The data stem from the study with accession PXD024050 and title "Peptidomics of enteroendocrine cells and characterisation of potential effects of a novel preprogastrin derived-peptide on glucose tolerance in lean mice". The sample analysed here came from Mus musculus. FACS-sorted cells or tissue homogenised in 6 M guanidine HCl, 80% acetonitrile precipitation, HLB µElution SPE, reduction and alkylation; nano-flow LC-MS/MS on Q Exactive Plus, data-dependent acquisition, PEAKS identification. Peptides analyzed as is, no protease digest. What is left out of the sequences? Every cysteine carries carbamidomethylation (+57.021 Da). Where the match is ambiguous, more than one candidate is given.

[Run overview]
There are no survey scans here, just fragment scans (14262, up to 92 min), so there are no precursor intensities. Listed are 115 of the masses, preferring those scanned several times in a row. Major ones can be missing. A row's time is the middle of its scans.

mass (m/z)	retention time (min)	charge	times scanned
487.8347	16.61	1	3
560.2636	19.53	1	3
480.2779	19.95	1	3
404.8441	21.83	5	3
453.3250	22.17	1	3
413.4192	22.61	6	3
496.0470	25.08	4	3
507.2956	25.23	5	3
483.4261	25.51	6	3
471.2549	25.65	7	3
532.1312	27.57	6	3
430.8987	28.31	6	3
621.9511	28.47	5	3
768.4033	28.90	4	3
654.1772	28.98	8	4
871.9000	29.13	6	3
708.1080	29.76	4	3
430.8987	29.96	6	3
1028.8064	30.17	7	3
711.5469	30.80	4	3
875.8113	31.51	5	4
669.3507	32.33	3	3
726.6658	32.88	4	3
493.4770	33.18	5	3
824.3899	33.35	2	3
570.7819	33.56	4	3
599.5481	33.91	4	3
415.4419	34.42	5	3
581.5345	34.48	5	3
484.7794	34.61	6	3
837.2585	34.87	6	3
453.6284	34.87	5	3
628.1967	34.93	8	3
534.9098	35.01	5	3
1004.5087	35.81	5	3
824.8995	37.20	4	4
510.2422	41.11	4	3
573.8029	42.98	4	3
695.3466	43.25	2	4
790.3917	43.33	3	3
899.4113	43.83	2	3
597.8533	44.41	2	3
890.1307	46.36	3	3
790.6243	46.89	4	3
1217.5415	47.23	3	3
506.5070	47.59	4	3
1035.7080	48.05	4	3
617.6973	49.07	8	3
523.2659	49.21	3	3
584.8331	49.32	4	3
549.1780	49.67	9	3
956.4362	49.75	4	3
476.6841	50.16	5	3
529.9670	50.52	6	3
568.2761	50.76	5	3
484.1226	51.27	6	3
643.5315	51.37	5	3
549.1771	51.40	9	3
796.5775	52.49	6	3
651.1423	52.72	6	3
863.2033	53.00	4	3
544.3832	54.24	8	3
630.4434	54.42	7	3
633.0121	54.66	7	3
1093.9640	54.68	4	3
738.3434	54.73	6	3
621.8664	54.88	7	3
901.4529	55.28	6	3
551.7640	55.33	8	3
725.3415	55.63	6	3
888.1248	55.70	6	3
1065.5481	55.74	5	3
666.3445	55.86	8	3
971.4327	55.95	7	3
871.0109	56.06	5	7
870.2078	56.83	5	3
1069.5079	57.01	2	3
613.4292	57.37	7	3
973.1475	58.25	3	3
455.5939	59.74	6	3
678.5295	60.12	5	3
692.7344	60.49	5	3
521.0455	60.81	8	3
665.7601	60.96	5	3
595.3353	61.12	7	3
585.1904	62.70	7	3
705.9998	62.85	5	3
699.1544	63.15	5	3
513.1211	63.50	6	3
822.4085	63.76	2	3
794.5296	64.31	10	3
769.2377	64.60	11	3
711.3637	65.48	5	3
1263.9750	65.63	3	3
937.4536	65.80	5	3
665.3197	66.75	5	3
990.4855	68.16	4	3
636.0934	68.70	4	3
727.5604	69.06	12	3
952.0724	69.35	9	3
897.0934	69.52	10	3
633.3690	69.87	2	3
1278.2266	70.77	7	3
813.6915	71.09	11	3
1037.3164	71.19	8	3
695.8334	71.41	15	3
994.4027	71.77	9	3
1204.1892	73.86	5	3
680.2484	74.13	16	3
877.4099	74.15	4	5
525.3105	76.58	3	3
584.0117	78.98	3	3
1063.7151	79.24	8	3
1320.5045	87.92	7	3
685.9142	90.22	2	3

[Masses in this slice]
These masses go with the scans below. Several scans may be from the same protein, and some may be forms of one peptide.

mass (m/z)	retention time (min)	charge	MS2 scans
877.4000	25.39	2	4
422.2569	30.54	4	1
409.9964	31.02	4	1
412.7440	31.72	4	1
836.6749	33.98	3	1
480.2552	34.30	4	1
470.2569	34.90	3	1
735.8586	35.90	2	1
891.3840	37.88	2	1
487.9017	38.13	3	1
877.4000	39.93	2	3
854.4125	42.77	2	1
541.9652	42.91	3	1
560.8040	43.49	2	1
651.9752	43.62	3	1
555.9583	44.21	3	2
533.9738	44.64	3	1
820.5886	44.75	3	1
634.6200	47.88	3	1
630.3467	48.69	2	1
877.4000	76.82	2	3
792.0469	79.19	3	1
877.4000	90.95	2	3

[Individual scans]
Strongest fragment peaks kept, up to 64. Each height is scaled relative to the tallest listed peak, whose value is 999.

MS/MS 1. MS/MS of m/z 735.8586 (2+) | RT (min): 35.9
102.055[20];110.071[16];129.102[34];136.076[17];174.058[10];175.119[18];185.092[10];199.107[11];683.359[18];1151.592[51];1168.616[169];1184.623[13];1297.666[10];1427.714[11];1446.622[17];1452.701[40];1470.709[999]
Assignment: [Acetyl]-MEPSGGGLGPGRGTR
Reliability: low, 60%
From: Protein diaphanous homolog 1 (Diaph1, O08808), if the peptide is right
What each peak is: 175.12 is y1 +R, 1168.62 is y13, 1297.67 is y14 +E, 174.06 is b1 +[Acetyl]-M, 683.36 is y7-NH3, 1151.59 is y13-NH3, 1470.71 is p, 102.06 is imm(E)

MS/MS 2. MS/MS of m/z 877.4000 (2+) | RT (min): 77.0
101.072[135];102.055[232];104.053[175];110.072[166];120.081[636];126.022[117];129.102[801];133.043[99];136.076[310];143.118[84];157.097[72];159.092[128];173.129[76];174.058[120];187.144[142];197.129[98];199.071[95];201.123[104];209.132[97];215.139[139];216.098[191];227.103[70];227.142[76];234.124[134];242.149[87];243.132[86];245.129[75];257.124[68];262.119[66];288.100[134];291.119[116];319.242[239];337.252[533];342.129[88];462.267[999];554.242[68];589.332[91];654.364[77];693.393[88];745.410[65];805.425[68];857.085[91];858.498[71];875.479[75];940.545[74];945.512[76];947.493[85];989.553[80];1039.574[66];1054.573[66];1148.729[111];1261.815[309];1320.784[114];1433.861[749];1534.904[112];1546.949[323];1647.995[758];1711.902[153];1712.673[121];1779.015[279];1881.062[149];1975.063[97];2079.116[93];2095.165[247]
Assignment: KYCFNYYYLKEY
Reliability: low, 45%
From: Spermatogenesis-associated protein 17 (Spata17, Q9D552), if the peptide is right
What each peak is: 102.06 is imm(E), 120.08 is imm(F), 133.04 is imm(C(cam)), 136.08 is imm(Y)

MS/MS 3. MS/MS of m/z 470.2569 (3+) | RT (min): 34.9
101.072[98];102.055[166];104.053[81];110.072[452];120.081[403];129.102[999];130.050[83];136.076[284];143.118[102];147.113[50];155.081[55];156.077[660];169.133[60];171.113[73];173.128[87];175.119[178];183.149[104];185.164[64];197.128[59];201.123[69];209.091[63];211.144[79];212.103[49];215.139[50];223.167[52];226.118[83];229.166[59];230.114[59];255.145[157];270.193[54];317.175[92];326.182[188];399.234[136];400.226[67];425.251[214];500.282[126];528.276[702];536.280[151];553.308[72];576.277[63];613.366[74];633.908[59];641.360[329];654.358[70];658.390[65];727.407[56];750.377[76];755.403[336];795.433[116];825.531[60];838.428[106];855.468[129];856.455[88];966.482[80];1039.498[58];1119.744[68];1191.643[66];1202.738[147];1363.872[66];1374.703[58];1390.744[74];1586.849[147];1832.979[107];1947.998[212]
Assignment: RIEELNTQVAVH
Reliability: high, 99%
From: Keratin, type I cytoskeletal 19 (Krt19, P19001) (or a close relative)
What each peak is: 156.08 is y1 +H, 255.15 is y2 +V, 326.18 is y3 +A, 425.25 is y4 +V, 553.31 is y5 +Q, 654.36 is y6 +T, 270.19 is b2 +RI, 399.23 is b3 +E, 528.28 is b4 +E, 641.36 is b5 +L, 755.40 is b6 +N, 856.46 is b7 +T, 536.28 is y5-NH3, 500.28 is a4, 613.37 is a5, 727.41 is a6, 143.12 is int(VA-CO), 171.11 is int(VA), 212.10 is int(TQ-H2O), 230.11 is int(TQ), 101.07 is imm(Q), 102.06 is imm(E), 110.07 is imm(H)

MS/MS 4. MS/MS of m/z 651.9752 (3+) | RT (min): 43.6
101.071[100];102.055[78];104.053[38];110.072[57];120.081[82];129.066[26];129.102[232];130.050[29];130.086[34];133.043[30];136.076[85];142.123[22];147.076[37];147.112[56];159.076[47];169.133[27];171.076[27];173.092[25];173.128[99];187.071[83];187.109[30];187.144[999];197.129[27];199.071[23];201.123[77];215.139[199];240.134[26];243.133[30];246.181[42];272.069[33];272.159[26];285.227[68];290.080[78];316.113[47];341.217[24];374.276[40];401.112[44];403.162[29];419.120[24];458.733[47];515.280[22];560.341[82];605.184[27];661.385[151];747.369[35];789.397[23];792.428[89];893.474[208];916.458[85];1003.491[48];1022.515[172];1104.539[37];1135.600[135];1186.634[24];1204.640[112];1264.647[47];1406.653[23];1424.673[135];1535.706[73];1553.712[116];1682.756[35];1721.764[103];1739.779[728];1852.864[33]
Assignment: TLGEECELETMTGEKVK
Reliability: high, 99%
From: Fatty acid-binding protein, liver (Fabp1, P12710)
What each peak is: 147.11 is y1 +K, 246.18 is y2 +V, 374.28 is y3 +K, 560.34 is y5 +GE, 661.39 is y6 +T, 792.43 is y7 +M, 893.47 is y8 +T, 1022.52 is y9 +E, 1135.60 is y10 +L, 1264.65 is y11 +E, 1424.67 is y12 +C, 1553.71 is y13 +E, 1682.76 is y14 +E, 1739.78 is y15 +G, 1852.86 is y16 +L, 215.14 is b2 +TL, 272.16 is b3 +G, 129.10 is y1-H2O, 130.09 is y1-NH3, 1406.65 is y12-H2O, 1535.71 is y13-H2O, 1721.76 is y15-H2O, 197.13 is b2-H2O, 187.14 is a2, 159.08 is int(TG), 187.07 is int(GE), 243.13 is int(EL), 272.07 is int(EC-H2O), 290.08 is int(EC), 316.11 is int(GEE), 401.11 is int(EEC-H2O), 403.16 is int(CEL), 419.12 is int(EEC), 102.06 is imm(E), 104.05 is imm(M), 133.04 is imm(C(cam))

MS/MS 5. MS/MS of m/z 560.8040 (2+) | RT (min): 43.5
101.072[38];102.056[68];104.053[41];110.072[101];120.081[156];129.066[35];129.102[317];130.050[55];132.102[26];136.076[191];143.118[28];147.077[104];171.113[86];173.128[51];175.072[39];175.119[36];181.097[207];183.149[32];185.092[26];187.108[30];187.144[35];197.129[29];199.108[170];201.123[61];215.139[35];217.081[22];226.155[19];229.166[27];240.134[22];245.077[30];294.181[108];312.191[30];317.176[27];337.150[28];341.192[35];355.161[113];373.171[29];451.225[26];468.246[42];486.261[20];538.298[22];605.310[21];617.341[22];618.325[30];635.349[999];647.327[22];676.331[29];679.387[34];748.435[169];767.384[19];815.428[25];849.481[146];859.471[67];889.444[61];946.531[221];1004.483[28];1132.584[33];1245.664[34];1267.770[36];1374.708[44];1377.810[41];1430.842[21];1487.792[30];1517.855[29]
Assignment: SSPTIPSRLY
Reliability: high, 99%
From: Cytochrome b-c1 complex subunit 9 (Uqcr10, Q8R1I1)
What each peak is: 538.30 is y4, 635.35 is y5 +P, 748.44 is y6 +I, 849.48 is y7 +T, 946.53 is y8 +P, 175.07 is b2 +SS, 373.17 is b4 +PT, 486.26 is b5 +I, 617.34 is y5-H2O, 618.33 is y5-NH3, 355.16 is b4-H2O, 468.25 is b5-H2O, 147.08 is a2, 171.11 is int(PT-CO), 181.10 is int(PT-H2O), 185.09 is int(SP), 187.14 is int(TI-CO), 197.13 is int(TI-H2O), 199.11 is int(PT), 215.14 is int(TI), 294.18 is int(PTI-H2O), 312.19 is int(PTI), 341.19 is int(PSR), 136.08 is imm(Y)

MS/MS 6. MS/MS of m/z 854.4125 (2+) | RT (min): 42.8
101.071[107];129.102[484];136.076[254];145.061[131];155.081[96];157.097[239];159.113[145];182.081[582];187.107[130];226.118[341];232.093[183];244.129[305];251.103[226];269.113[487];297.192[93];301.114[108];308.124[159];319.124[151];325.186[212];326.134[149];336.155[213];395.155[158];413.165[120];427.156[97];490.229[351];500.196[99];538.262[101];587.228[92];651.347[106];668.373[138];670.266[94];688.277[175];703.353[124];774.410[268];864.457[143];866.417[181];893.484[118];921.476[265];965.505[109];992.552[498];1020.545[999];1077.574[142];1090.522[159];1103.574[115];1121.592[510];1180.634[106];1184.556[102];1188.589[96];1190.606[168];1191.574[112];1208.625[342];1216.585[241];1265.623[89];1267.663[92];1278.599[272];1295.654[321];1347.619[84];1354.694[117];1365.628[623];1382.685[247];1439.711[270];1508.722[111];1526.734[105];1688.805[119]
Assignment: GVSVSSTRFVTSSSGSY
Reliability: high, 99%
From: Keratin, type I cytoskeletal 19 (Krt19, P19001) (or a close relative)
What each peak is: 182.08 is y1 +Y, 269.11 is y2 +S, 326.13 is y3 +G, 413.17 is y4 +S, 500.20 is y5 +S, 587.23 is y6 +S, 688.28 is y7 +T, 1090.52 is y10 +RFV, 1278.60 is y12 +ST, 1365.63 is y13 +S, 157.10 is b2 +GV, 244.13 is b3 +S, 774.41 is b8, 921.48 is b9 +F, 1020.55 is b10 +V, 1121.59 is b11 +T, 1208.63 is b12 +S, 1295.65 is b13 +S, 1382.69 is b14 +S, 1439.71 is b15 +G, 1526.73 is b16 +S, 251.10 is y2-H2O, 308.12 is y3-H2O, 395.16 is y4-H2O, 670.27 is y7-H2O, 1347.62 is y13-H2O, 226.12 is b3-H2O, 325.19 is b4-H2O, 1103.57 is b11-H2O, 1190.61 is b12-H2O, 1508.72 is b16-H2O, 129.10 is a2, 893.48 is a9, 992.55 is a10, 1180.63 is a12, 1267.66 is a13, 1354.69 is a14, 145.06 is int(SG), 159.11 is int(VS-CO), 187.11 is int(VS), 232.09 is int(SSG), 319.12 is int(SSSG), 136.08 is imm(Y)

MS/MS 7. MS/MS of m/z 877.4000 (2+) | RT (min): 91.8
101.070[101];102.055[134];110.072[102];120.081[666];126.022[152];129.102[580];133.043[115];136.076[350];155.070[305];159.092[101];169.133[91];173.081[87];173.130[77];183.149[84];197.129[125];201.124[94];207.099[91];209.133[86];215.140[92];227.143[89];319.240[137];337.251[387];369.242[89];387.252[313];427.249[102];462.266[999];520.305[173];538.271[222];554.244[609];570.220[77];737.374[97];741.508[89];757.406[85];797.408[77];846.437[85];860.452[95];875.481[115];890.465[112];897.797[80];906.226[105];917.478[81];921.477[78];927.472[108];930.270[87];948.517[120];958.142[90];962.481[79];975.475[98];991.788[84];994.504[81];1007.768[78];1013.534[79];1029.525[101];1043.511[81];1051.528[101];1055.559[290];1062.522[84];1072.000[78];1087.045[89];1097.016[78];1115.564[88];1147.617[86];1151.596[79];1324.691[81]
Assignment: KYCFNYYYLKEY
Reliability: low, 45%
Not ruled out: TAM[Oxidation]YYCVRRGSMRS (very low, 20%)
More than one sequence is compatible with the scan.
From: Spermatogenesis-associated protein 17 (Spata17, Q9D552), if the peptide is right
What each peak is (best match): 102.06 is imm(E), 120.08 is imm(F), 133.04 is imm(C(cam)), 136.08 is imm(Y)

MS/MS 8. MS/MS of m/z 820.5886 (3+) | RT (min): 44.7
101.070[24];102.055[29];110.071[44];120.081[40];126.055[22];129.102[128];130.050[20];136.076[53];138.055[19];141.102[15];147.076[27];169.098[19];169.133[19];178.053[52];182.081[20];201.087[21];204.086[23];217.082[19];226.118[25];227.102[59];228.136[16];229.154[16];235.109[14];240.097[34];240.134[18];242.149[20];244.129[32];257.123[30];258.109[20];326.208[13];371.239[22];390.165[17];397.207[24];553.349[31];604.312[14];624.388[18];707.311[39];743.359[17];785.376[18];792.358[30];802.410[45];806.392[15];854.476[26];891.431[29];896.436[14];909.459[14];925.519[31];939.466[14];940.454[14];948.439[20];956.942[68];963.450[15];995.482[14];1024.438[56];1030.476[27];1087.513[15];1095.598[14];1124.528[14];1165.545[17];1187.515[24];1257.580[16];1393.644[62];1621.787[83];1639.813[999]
Assignment: unknown

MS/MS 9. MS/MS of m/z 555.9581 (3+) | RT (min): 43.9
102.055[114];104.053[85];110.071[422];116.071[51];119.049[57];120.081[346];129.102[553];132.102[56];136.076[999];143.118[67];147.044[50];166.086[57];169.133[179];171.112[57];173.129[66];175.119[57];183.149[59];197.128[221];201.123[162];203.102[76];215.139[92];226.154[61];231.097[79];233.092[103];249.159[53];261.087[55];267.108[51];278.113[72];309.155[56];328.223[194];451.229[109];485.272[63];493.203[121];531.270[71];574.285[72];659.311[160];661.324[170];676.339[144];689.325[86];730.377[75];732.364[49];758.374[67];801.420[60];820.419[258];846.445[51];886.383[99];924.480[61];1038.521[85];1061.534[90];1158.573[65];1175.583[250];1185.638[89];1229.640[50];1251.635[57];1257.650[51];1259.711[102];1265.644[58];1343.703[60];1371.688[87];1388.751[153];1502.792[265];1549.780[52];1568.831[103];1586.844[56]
Assignment: YNELRVAPEEHPVL
Reliability: fairly high, 95%
From: Actin, cytoplasmic 2 (Actg1, P63260) (or a close relative)
What each peak is: 132.10 is y1 +L, 328.22 is y3 +PV, 820.42 is y7, 1259.71 is y11, 1388.75 is y12 +E, 1502.79 is y13 +N, 278.11 is b2 +YN, 676.34 is b5 +ELR, 846.45 is b7 +VA, 261.09 is b2-NH3, 659.31 is b5-NH3, 493.20 is int(PEEH), 689.33 is int(PEEHPV), 102.06 is imm(E), 110.07 is imm(H), 136.08 is imm(Y)

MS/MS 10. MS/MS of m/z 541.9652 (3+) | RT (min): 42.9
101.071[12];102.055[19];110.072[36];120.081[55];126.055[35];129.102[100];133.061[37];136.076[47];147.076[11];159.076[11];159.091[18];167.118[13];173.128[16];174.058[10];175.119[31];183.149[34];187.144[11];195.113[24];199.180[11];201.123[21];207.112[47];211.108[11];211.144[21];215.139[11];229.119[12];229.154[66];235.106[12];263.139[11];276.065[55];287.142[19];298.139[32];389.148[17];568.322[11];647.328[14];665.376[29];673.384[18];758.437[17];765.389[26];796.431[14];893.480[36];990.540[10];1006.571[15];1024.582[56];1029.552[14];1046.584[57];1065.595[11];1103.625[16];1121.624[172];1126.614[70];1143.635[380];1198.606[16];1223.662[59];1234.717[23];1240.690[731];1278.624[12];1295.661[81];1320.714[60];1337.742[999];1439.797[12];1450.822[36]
Assignment: [Acetyl]-MLPPPPRQPPPQAR
Reliability: high, 99%
From: MARVEL domain-containing protein 1 (Marveld1, Q7TQJ1)
What each peak is: 175.12 is y1 +R, 568.32 is y5, 665.38 is y6 +P, 1046.58 is y9 +PRQ, 1143.64 is y10 +P, 1240.69 is y11 +P, 1337.74 is y12 +P, 1450.82 is y13 +L, 174.06 is b1 +[Acetyl]-M, 287.14 is b2 +L, 1029.55 is y9-NH3, 1126.61 is y10-NH3, 1223.66 is y11-NH3, 1320.71 is y12-NH3, 167.12 is int(PP-CO), 183.15 is int(LP-CO), 195.11 is int(PP), 211.14 is int(LP), 101.07 is imm(Q)

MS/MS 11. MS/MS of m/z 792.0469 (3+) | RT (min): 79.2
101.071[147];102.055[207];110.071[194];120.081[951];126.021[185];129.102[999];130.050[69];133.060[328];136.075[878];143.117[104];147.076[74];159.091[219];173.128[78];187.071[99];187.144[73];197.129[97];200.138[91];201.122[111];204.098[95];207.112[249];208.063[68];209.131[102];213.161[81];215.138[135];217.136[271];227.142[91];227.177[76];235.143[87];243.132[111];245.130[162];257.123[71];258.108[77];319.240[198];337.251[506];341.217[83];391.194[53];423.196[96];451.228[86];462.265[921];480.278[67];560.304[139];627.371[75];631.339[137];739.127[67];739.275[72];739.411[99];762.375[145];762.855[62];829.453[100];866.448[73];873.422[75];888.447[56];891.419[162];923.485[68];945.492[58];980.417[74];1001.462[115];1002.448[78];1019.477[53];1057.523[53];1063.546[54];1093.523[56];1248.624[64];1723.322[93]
Assignment: MLFDSESIGIYVQEMAKLDAN
Reliability: fairly high, 90%
From: Core histone macro-H2A.1 (Macroh2a1, Q9QZQ8)
What each peak is: 133.06 is y1 +N, 204.10 is y2 +A, 560.30 is y5 +KLD, 631.34 is y6 +A, 762.38 is y7 +M, 891.42 is y8 +E, 1019.48 is y9 +Q, 245.13 is b2 +ML, 1093.52 is b10, 187.07 is y2-NH3, 1001.46 is y9-H2O, 1002.45 is y9-NH3, 217.14 is a2, 391.19 is int(YVQ), 101.07 is imm(Q), 102.06 is imm(E), 120.08 is imm(F), 136.08 is imm(Y)

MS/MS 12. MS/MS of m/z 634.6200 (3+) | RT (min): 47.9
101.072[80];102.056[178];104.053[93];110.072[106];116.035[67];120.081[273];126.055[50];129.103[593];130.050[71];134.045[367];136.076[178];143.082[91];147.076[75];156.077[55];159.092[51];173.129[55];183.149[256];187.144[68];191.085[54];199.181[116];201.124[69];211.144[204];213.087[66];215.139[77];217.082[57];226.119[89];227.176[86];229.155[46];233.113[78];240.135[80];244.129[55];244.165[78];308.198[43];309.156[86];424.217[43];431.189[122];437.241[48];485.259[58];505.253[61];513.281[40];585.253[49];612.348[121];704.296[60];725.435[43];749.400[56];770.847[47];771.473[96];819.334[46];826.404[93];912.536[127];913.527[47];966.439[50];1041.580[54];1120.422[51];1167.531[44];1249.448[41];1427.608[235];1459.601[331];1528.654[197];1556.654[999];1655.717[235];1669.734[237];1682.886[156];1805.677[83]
Assignment: IPPLEGDEDASRMEEVD
Reliability: fairly high, 90%
From: Heat shock protein HSP 90-beta (Hsp90ab1, P11499)
What each peak is: 134.05 is y1 +D, 233.11 is y2 +V, 211.14 is b2 +IP, 308.20 is b3 +P, 966.44 is b9, 770.85 is b14^2+, 1669.73 is b15 +E, 116.04 is y1-H2O, 183.15 is a2, 102.06 is imm(E), 104.05 is imm(M)

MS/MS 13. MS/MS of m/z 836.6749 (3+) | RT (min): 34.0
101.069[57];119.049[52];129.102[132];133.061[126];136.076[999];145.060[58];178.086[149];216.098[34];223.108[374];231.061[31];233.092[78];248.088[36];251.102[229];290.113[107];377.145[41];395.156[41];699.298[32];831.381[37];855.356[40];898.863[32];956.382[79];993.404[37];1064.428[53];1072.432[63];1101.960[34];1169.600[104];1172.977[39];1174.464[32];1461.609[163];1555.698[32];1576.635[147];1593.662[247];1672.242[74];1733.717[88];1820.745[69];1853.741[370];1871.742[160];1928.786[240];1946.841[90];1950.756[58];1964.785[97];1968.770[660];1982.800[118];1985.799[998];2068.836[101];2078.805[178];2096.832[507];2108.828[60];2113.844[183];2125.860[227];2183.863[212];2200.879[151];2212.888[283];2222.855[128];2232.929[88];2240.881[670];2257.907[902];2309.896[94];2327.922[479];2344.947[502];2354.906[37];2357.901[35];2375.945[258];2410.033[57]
Assignment: YSGSQGGYDRYSGGNYRDNYDN
Reliability: fairly high, 90%
From: RNA-binding protein 3 (Rbm3, O89086)
What each peak is: 133.06 is y1 +N, 248.09 is y2 +D, 1593.66 is y13, 1871.74 is y15 +YD, 1928.79 is y16 +G, 1985.80 is y17 +G, 993.40 is y17^2+, 2113.84 is y18 +Q, 2200.88 is y19 +S, 2257.91 is y20 +G, 2344.95 is y21 +S, 1172.98 is y21^2+, 251.10 is b2 +YS, 395.16 is b4 +GS, 2375.95 is b21, 231.06 is y2-NH3, 1576.64 is y13-NH3, 1853.74 is y15-H2O, 956.38 is y16-NH3^2+, 1968.77 is y17-NH3, 2096.83 is y18-NH3, 2183.86 is y19-NH3, 2240.88 is y20-NH3, 2327.92 is y21-NH3, 233.09 is b2-H2O, 290.11 is b3-H2O, 377.15 is b4-H2O, 223.11 is a2, 145.06 is int(SG), 216.10 is int(SQ), 136.08 is imm(Y)

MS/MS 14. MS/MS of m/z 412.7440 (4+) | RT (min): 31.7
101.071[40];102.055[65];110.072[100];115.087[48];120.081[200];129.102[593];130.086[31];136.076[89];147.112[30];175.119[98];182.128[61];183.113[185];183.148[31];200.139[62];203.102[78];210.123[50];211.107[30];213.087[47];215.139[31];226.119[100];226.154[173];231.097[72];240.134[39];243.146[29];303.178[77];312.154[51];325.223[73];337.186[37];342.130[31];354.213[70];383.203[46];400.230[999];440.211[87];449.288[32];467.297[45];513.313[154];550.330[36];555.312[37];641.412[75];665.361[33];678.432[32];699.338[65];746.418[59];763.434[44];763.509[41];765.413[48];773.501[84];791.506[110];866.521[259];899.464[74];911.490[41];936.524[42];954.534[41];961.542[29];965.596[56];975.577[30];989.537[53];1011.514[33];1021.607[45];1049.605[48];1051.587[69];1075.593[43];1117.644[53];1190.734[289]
Assignment: QVTEPKVPQKLPAGR
Reliability: high, 99%
From: Ras association (RalGDS/AF-6) and pleckstrin homology domains 1 (Raph1, F2Z3U3)
What each peak is: 175.12 is y1 +R, 303.18 is y3 +AG, 400.23 is y4 +P, 513.31 is y5 +L, 641.41 is y6 +K, 866.52 is y8 +PQ, 965.60 is y9 +V, 1190.73 is y11 +PK, 383.20 is y4-NH3, 210.12 is b2-H2O, 211.11 is b2-NH3, 312.15 is b3-NH3, 440.21 is b4-H2O, 665.36 is b6-H2O, 765.41 is b7-NH3, 989.54 is b9-H2O, 1117.64 is b10-H2O, 101.07 is a1, 200.14 is a2, 203.10 is int(TE-CO), 213.09 is int(TE-H2O), 226.12 is int(PQ), 226.15 is int(PK), 231.10 is int(TE), 325.22 is int(PKV), 354.21 is int(PQK), 467.30 is int(PQKL), 678.43 is int(PKVPQK), 102.06 is imm(E)

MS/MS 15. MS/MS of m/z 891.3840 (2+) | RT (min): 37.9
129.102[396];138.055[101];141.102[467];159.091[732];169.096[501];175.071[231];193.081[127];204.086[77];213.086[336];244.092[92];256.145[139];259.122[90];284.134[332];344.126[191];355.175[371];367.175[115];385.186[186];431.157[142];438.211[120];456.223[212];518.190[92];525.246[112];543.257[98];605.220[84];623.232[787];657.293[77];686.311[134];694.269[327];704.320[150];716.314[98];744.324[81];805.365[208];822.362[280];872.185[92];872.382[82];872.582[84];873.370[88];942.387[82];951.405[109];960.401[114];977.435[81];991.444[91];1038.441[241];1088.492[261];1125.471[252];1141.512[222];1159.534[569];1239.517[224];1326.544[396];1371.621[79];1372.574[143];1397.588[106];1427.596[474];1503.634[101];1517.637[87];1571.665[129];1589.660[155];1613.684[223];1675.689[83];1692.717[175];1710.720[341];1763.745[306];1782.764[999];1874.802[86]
Assignment: APWTSNSSEKAPDMSSS
Reliability: high, 99%
From: Vigilin (Hdlbp, Q8VDJ3)
What each peak is: 193.08 is y2 +SS, 623.23 is y6, 694.27 is y7 +A, 822.36 is y8 +K, 951.41 is y9 +E, 1038.44 is y10 +S, 1125.47 is y11 +S, 1239.52 is y12 +N, 1326.54 is y13 +S, 1427.60 is y14 +T, 1613.68 is y15 +W, 1710.72 is y16 +P, 169.10 is b2 +AP, 355.18 is b3 +W, 456.22 is b4 +T, 543.26 is b5 +S, 657.29 is b6 +N, 744.32 is b7 +S, 960.40 is b9 +SE, 1088.49 is b10 +K, 1159.53 is b11 +A, 1371.62 is b13 +PD, 686.31 is b13^2+, 175.07 is y2-H2O, 605.22 is y6-H2O, 1692.72 is y16-H2O, 438.21 is b4-H2O, 525.25 is b5-H2O, 942.39 is b9-H2O, 1141.51 is b11-H2O, 1571.67 is b15-H2O, 141.10 is a2, 213.09 is int(PD), 344.13 is int(PDM), 367.18 is int(PWT-H2O), 385.19 is int(PWT), 431.16 is int(PDMS), 518.19 is int(PDMSS), 159.09 is imm(W)

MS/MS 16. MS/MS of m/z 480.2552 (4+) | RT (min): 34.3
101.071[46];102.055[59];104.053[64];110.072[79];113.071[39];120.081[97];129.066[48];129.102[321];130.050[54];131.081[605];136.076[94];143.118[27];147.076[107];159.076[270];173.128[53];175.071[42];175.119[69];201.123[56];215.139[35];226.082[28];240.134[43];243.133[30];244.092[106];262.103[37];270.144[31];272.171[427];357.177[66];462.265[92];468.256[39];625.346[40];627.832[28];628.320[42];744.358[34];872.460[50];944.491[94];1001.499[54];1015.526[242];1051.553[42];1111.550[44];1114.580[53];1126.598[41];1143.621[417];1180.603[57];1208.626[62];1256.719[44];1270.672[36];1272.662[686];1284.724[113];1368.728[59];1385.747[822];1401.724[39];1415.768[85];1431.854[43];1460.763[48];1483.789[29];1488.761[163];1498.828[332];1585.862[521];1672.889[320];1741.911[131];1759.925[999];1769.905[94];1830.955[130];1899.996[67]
Assignment: SASSSLLEKASTQAREPR
Reliability: high, 99%
From: Protein phosphatase 1 regulatory subunit 12C (Ppp1r12c, Q3UMT1)
What each peak is: 175.12 is y1 +R, 272.17 is y2 +P, 944.49 is y8, 1015.53 is y9 +A, 1143.62 is y10 +K, 1272.66 is y11 +E, 1385.75 is y12 +L, 1498.83 is y13 +L, 1585.86 is y14 +S, 1672.89 is y15 +S, 1759.93 is y16 +S, 1830.96 is y17 +A, 159.08 is b2 +SA, 1126.60 is y10-NH3, 627.83 is y11-H2O^2+, 1368.73 is y12-NH3, 1741.91 is y16-H2O, 131.08 is a2, 147.08 is int(SS-CO), 173.13 is int(SL-CO), 175.07 is int(SS), 201.12 is int(SL), 215.14 is int(LE-CO), 243.13 is int(LE), 244.09 is int(SSS-H2O), 262.10 is int(SSS), 101.07 is imm(Q), 102.06 is imm(E)

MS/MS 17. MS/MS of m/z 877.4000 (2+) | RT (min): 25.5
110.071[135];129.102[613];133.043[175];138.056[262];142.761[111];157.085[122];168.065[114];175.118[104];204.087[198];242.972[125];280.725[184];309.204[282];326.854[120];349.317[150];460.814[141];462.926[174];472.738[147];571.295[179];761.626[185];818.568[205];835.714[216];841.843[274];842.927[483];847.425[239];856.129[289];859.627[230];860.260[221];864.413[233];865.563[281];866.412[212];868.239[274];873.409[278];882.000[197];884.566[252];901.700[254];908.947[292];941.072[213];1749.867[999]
Assignment: KYCFNYYYLKEY
Reliability: low, 40%
From: Spermatogenesis-associated protein 17 (Spata17, Q9D552), if the peptide is right
What each peak is: 133.04 is imm(C(cam))

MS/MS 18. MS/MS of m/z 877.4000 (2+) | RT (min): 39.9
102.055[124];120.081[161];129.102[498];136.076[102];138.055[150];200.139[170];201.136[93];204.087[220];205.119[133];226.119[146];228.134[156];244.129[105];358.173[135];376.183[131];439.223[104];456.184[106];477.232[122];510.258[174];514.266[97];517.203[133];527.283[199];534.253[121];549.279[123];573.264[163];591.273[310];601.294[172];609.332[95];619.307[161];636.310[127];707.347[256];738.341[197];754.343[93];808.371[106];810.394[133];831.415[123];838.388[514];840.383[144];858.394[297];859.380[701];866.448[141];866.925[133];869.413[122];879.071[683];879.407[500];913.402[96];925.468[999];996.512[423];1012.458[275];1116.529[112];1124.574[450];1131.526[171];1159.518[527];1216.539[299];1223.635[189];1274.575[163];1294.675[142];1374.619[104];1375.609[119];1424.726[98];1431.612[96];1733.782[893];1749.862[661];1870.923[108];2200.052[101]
Assignment: LGGLDYMYSAQGNGGGPP
Reliability: very low, 35%
What each peak is: 754.34 is y9, 228.13 is b3 +LGG, 619.31 is b6 +LDY, 913.40 is b8 +MY, 601.29 is b6-H2O, 200.14 is a3, 136.08 is imm(Y)

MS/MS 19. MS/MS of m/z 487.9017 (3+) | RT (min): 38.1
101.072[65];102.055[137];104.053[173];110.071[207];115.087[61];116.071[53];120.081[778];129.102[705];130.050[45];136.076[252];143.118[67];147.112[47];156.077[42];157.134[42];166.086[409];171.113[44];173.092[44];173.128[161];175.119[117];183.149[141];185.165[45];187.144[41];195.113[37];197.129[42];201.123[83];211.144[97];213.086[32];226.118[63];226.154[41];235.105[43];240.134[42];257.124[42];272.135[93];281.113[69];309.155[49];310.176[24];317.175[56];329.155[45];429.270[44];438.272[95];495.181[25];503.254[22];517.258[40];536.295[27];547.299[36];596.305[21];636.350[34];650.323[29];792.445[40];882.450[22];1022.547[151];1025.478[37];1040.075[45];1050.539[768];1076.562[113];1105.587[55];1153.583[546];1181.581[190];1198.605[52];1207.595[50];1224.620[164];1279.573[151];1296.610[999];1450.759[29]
Assignment: RDGPPLRGSNMDF
Reliability: high, 99%
From: Eukaryotic translation initiation factor 4H (Eif4h, Q9WUK2)
What each peak is: 166.09 is y1 +F, 281.11 is y2 +D, 272.14 is b2 +RD, 329.16 is b3 +G, 636.35 is b6 +PPL, 792.45 is b7 +R, 1050.54 is b10 +GSN, 1181.58 is b11 +M, 1296.61 is b12 +D, 156.08 is b3-H2O^2+, 517.26 is b10-NH3^2+, 1279.57 is b12-NH3, 1022.55 is a10, 1153.58 is a11, 183.15 is int(PL-CO), 195.11 is int(PP), 211.14 is int(PL), 104.05 is imm(M), 120.08 is imm(F)

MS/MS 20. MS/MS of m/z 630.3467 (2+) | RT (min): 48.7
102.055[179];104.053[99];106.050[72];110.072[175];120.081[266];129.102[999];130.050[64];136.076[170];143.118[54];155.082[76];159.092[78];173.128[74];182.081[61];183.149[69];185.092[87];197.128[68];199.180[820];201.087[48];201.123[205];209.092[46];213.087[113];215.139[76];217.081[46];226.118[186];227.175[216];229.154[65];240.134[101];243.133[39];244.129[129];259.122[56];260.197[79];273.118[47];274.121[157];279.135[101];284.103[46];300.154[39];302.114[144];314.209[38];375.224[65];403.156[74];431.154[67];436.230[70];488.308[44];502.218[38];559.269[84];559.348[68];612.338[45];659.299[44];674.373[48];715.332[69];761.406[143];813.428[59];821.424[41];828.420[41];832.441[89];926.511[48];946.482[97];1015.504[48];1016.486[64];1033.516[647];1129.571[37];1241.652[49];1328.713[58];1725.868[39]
Assignment: LISNASDALDKI
Reliability: high, 99%
From: Heat shock protein HSP 90-beta (Hsp90ab1, P11499) (or a close relative)
What each peak is: 260.20 is y2 +KI, 375.22 is y3 +D, 488.31 is y4 +L, 559.35 is y5 +A, 674.37 is y6 +D, 761.41 is y7 +S, 832.44 is y8 +A, 946.48 is y9 +N, 1033.52 is y10 +S, 227.18 is b2 +LI, 314.21 is b3 +S, 1015.50 is y10-H2O, 1016.49 is y10-NH3, 1129.57 is y11-NH3, 199.18 is a2, 273.12 is int(SNA), 300.15 is int(DAL)

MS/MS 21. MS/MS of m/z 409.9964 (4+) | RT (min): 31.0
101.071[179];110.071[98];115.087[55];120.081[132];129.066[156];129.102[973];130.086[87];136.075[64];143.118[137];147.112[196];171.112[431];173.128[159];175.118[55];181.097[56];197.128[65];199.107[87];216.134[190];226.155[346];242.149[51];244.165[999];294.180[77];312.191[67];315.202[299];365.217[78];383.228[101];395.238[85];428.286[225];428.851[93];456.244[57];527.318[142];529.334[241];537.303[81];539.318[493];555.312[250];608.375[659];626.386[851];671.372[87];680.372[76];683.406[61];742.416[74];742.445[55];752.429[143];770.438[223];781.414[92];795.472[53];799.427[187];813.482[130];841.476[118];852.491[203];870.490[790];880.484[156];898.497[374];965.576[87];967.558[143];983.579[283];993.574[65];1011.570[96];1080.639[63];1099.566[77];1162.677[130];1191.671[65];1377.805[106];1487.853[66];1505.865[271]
Assignment: LGASKPKETVPTLAPK
Reliability: high, 99%
From: PEST proteolytic signal-containing nuclear protein (Pcnp, Q6P8I4)
What each peak is: 147.11 is y1 +K, 244.17 is y2 +P, 315.20 is y3 +A, 428.29 is y4 +L, 529.33 is y5 +T, 626.39 is y6 +P, 171.11 is b2 +LG, 242.15 is b3 +A, 129.10 is y1-H2O, 130.09 is y1-NH3, 226.16 is y2-H2O, 608.38 is y6-H2O, 1162.68 is y11-H2O, 1377.81 is y13-H2O, 1505.87 is y15-H2O, 537.30 is b6-NH3, 993.57 is b10-H2O, 1191.67 is b12-H2O, 143.12 is a2, 294.18 is int(PTL-H2O), 312.19 is int(PTL), 383.23 is int(PTLA), 456.24 is int(PKET), 555.31 is int(PKETV)

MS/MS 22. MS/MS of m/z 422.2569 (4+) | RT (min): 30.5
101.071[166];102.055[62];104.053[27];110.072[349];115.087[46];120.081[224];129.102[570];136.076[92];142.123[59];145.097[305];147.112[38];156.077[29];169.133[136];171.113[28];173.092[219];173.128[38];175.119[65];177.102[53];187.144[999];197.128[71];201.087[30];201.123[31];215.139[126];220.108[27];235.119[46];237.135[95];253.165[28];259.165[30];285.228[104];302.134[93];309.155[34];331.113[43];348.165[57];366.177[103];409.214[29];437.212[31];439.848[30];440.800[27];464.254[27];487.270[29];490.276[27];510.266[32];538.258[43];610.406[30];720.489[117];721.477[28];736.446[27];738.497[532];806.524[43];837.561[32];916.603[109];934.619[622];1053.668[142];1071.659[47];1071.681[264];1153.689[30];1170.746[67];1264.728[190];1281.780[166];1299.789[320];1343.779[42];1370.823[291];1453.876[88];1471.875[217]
Assignment: TITAEVHPVPLRKPK
Reliability: high, 99%
From: Harmonin (Ush1c, Q9ES64)
What each peak is: 147.11 is y1 +K, 738.50 is y6, 837.56 is y7 +V, 934.62 is y8 +P, 1071.68 is y9 +H, 1170.75 is y10 +V, 1299.79 is y11 +E, 1370.82 is y12 +A, 1471.88 is y13 +T, 736.45 is y13^2+, 215.14 is b2 +TI, 129.10 is y1-H2O, 721.48 is y6-NH3, 1281.78 is y11-H2O, 1453.88 is y13-H2O, 197.13 is b2-H2O, 187.14 is a2, 145.10 is int(TA-CO), 173.09 is int(TA), 201.09 is int(AE), 235.12 is int(HP), 237.14 is int(VH), 302.13 is int(TAE), 348.17 is int(EVH-H2O), 366.18 is int(EVH), 437.21 is int(AEVH), 102.06 is imm(E), 110.07 is imm(H)

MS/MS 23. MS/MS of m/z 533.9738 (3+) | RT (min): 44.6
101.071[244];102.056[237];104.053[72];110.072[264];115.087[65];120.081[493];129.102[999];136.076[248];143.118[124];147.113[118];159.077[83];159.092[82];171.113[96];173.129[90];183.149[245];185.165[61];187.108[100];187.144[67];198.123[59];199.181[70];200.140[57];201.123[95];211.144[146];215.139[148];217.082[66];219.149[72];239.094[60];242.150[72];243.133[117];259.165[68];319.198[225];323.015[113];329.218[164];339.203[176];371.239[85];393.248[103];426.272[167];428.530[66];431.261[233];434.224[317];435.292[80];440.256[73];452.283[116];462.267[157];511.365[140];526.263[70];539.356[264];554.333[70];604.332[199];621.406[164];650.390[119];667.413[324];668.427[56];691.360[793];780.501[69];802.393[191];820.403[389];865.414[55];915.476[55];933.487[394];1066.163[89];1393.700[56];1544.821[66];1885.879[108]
Assignment: SKLPIQLESAVDTAK
Reliability: fairly high, 90%
From: Muscarinic acetylcholine receptor M3 (Chrm3, Q9ERZ3)
What each peak is: 147.11 is y1 +K, 319.20 is y3 +TA, 434.22 is y4 +D, 604.33 is y6 +AV, 691.36 is y7 +S, 820.40 is y8 +E, 933.49 is y9 +L, 329.22 is b3 +SKL, 426.27 is b4 +P, 539.36 is b5 +I, 667.41 is b6 +Q, 780.50 is b7 +L, 129.10 is y1-H2O, 200.14 is y2-H2O, 201.12 is y2-NH3, 802.39 is y8-H2O, 915.48 is y9-H2O, 198.12 is b2-H2O, 650.39 is b6-NH3, 339.20 is int(PIQ), 101.07 is imm(Q), 102.06 is imm(E)

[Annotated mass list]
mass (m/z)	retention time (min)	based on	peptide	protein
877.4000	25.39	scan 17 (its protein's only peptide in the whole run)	KYCFNYYYLKEY (only a guess)	Spata17, if the peptide is right (rests on one peptide)
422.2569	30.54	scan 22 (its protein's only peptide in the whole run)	TITAEVHPVPLRKPK	Ush1c (rests on one peptide)
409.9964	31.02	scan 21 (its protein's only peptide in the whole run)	LGASKPKETVPTLAPK	Pcnp (rests on one peptide)
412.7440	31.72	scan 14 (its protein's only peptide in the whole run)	QVTEPKVPQKLPAGR	Raph1 (rests on one peptide)
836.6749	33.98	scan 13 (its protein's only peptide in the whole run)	YSGSQGGYDRYSGGNYRDNYDN	Rbm3 (rests on one peptide)
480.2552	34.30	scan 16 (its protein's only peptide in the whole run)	SASSSLLEKASTQAREPR	Ppp1r12c (rests on one peptide)
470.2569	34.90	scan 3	RIEELNTQVAVH	Krt19 (or a close relative)
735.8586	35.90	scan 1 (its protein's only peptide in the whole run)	[Acetyl]-MEPSGGGLGPGRGTR (uncertain)	Diaph1, if the peptide is right (rests on one peptide)
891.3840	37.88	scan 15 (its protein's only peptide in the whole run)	APWTSNSSEKAPDMSSS	Hdlbp (rests on one peptide)
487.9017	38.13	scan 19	RDGPPLRGSNMDF	Eif4h
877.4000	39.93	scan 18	LGGLDYMYSAQGNGGGPP (only a guess)	-
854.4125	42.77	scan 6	GVSVSSTRFVTSSSGSY	Krt19 (or a close relative)
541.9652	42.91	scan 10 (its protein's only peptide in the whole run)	[Acetyl]-MLPPPPRQPPPQAR	Marveld1 (rests on one peptide)
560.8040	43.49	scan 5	SSPTIPSRLY	Uqcr10
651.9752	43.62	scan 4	TLGEECELETMTGEKVK	Fabp1
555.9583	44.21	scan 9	YNELRVAPEEHPVL	Actg1 (or a close relative)
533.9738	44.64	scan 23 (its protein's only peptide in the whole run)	SKLPIQLESAVDTAK	Chrm3 (rests on one peptide)
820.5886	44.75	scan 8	unknown	-
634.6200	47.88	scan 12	IPPLEGDEDASRMEEVD	Hsp90ab1
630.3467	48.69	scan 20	LISNASDALDKI	Hsp90ab1 (or a close relative)
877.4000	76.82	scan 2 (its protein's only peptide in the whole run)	KYCFNYYYLKEY (only a guess)	Spata17, if the peptide is right (rests on one peptide)
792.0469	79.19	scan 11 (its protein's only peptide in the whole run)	MLFDSESIGIYVQEMAKLDAN	Macroh2a1 (rests on one peptide)
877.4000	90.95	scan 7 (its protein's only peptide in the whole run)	KYCFNYYYLKEY (only a guess)	Spata17, if the peptide is right (rests on one peptide)

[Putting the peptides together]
- Scans 3 and 6: 2 peptides of Keratin, type I cytoskeletal 19 (Krt19, P19001). These scans cover residues 44-60 and 277-288 of its 403 residues.
- Scans 12 and 20: 2 peptides of Heat shock protein HSP 90-beta (Hsp90ab1, P11499). These scans cover residues 43-54 and 708-724 of its 724 residues. 1 of the peptides could also come from a close relative.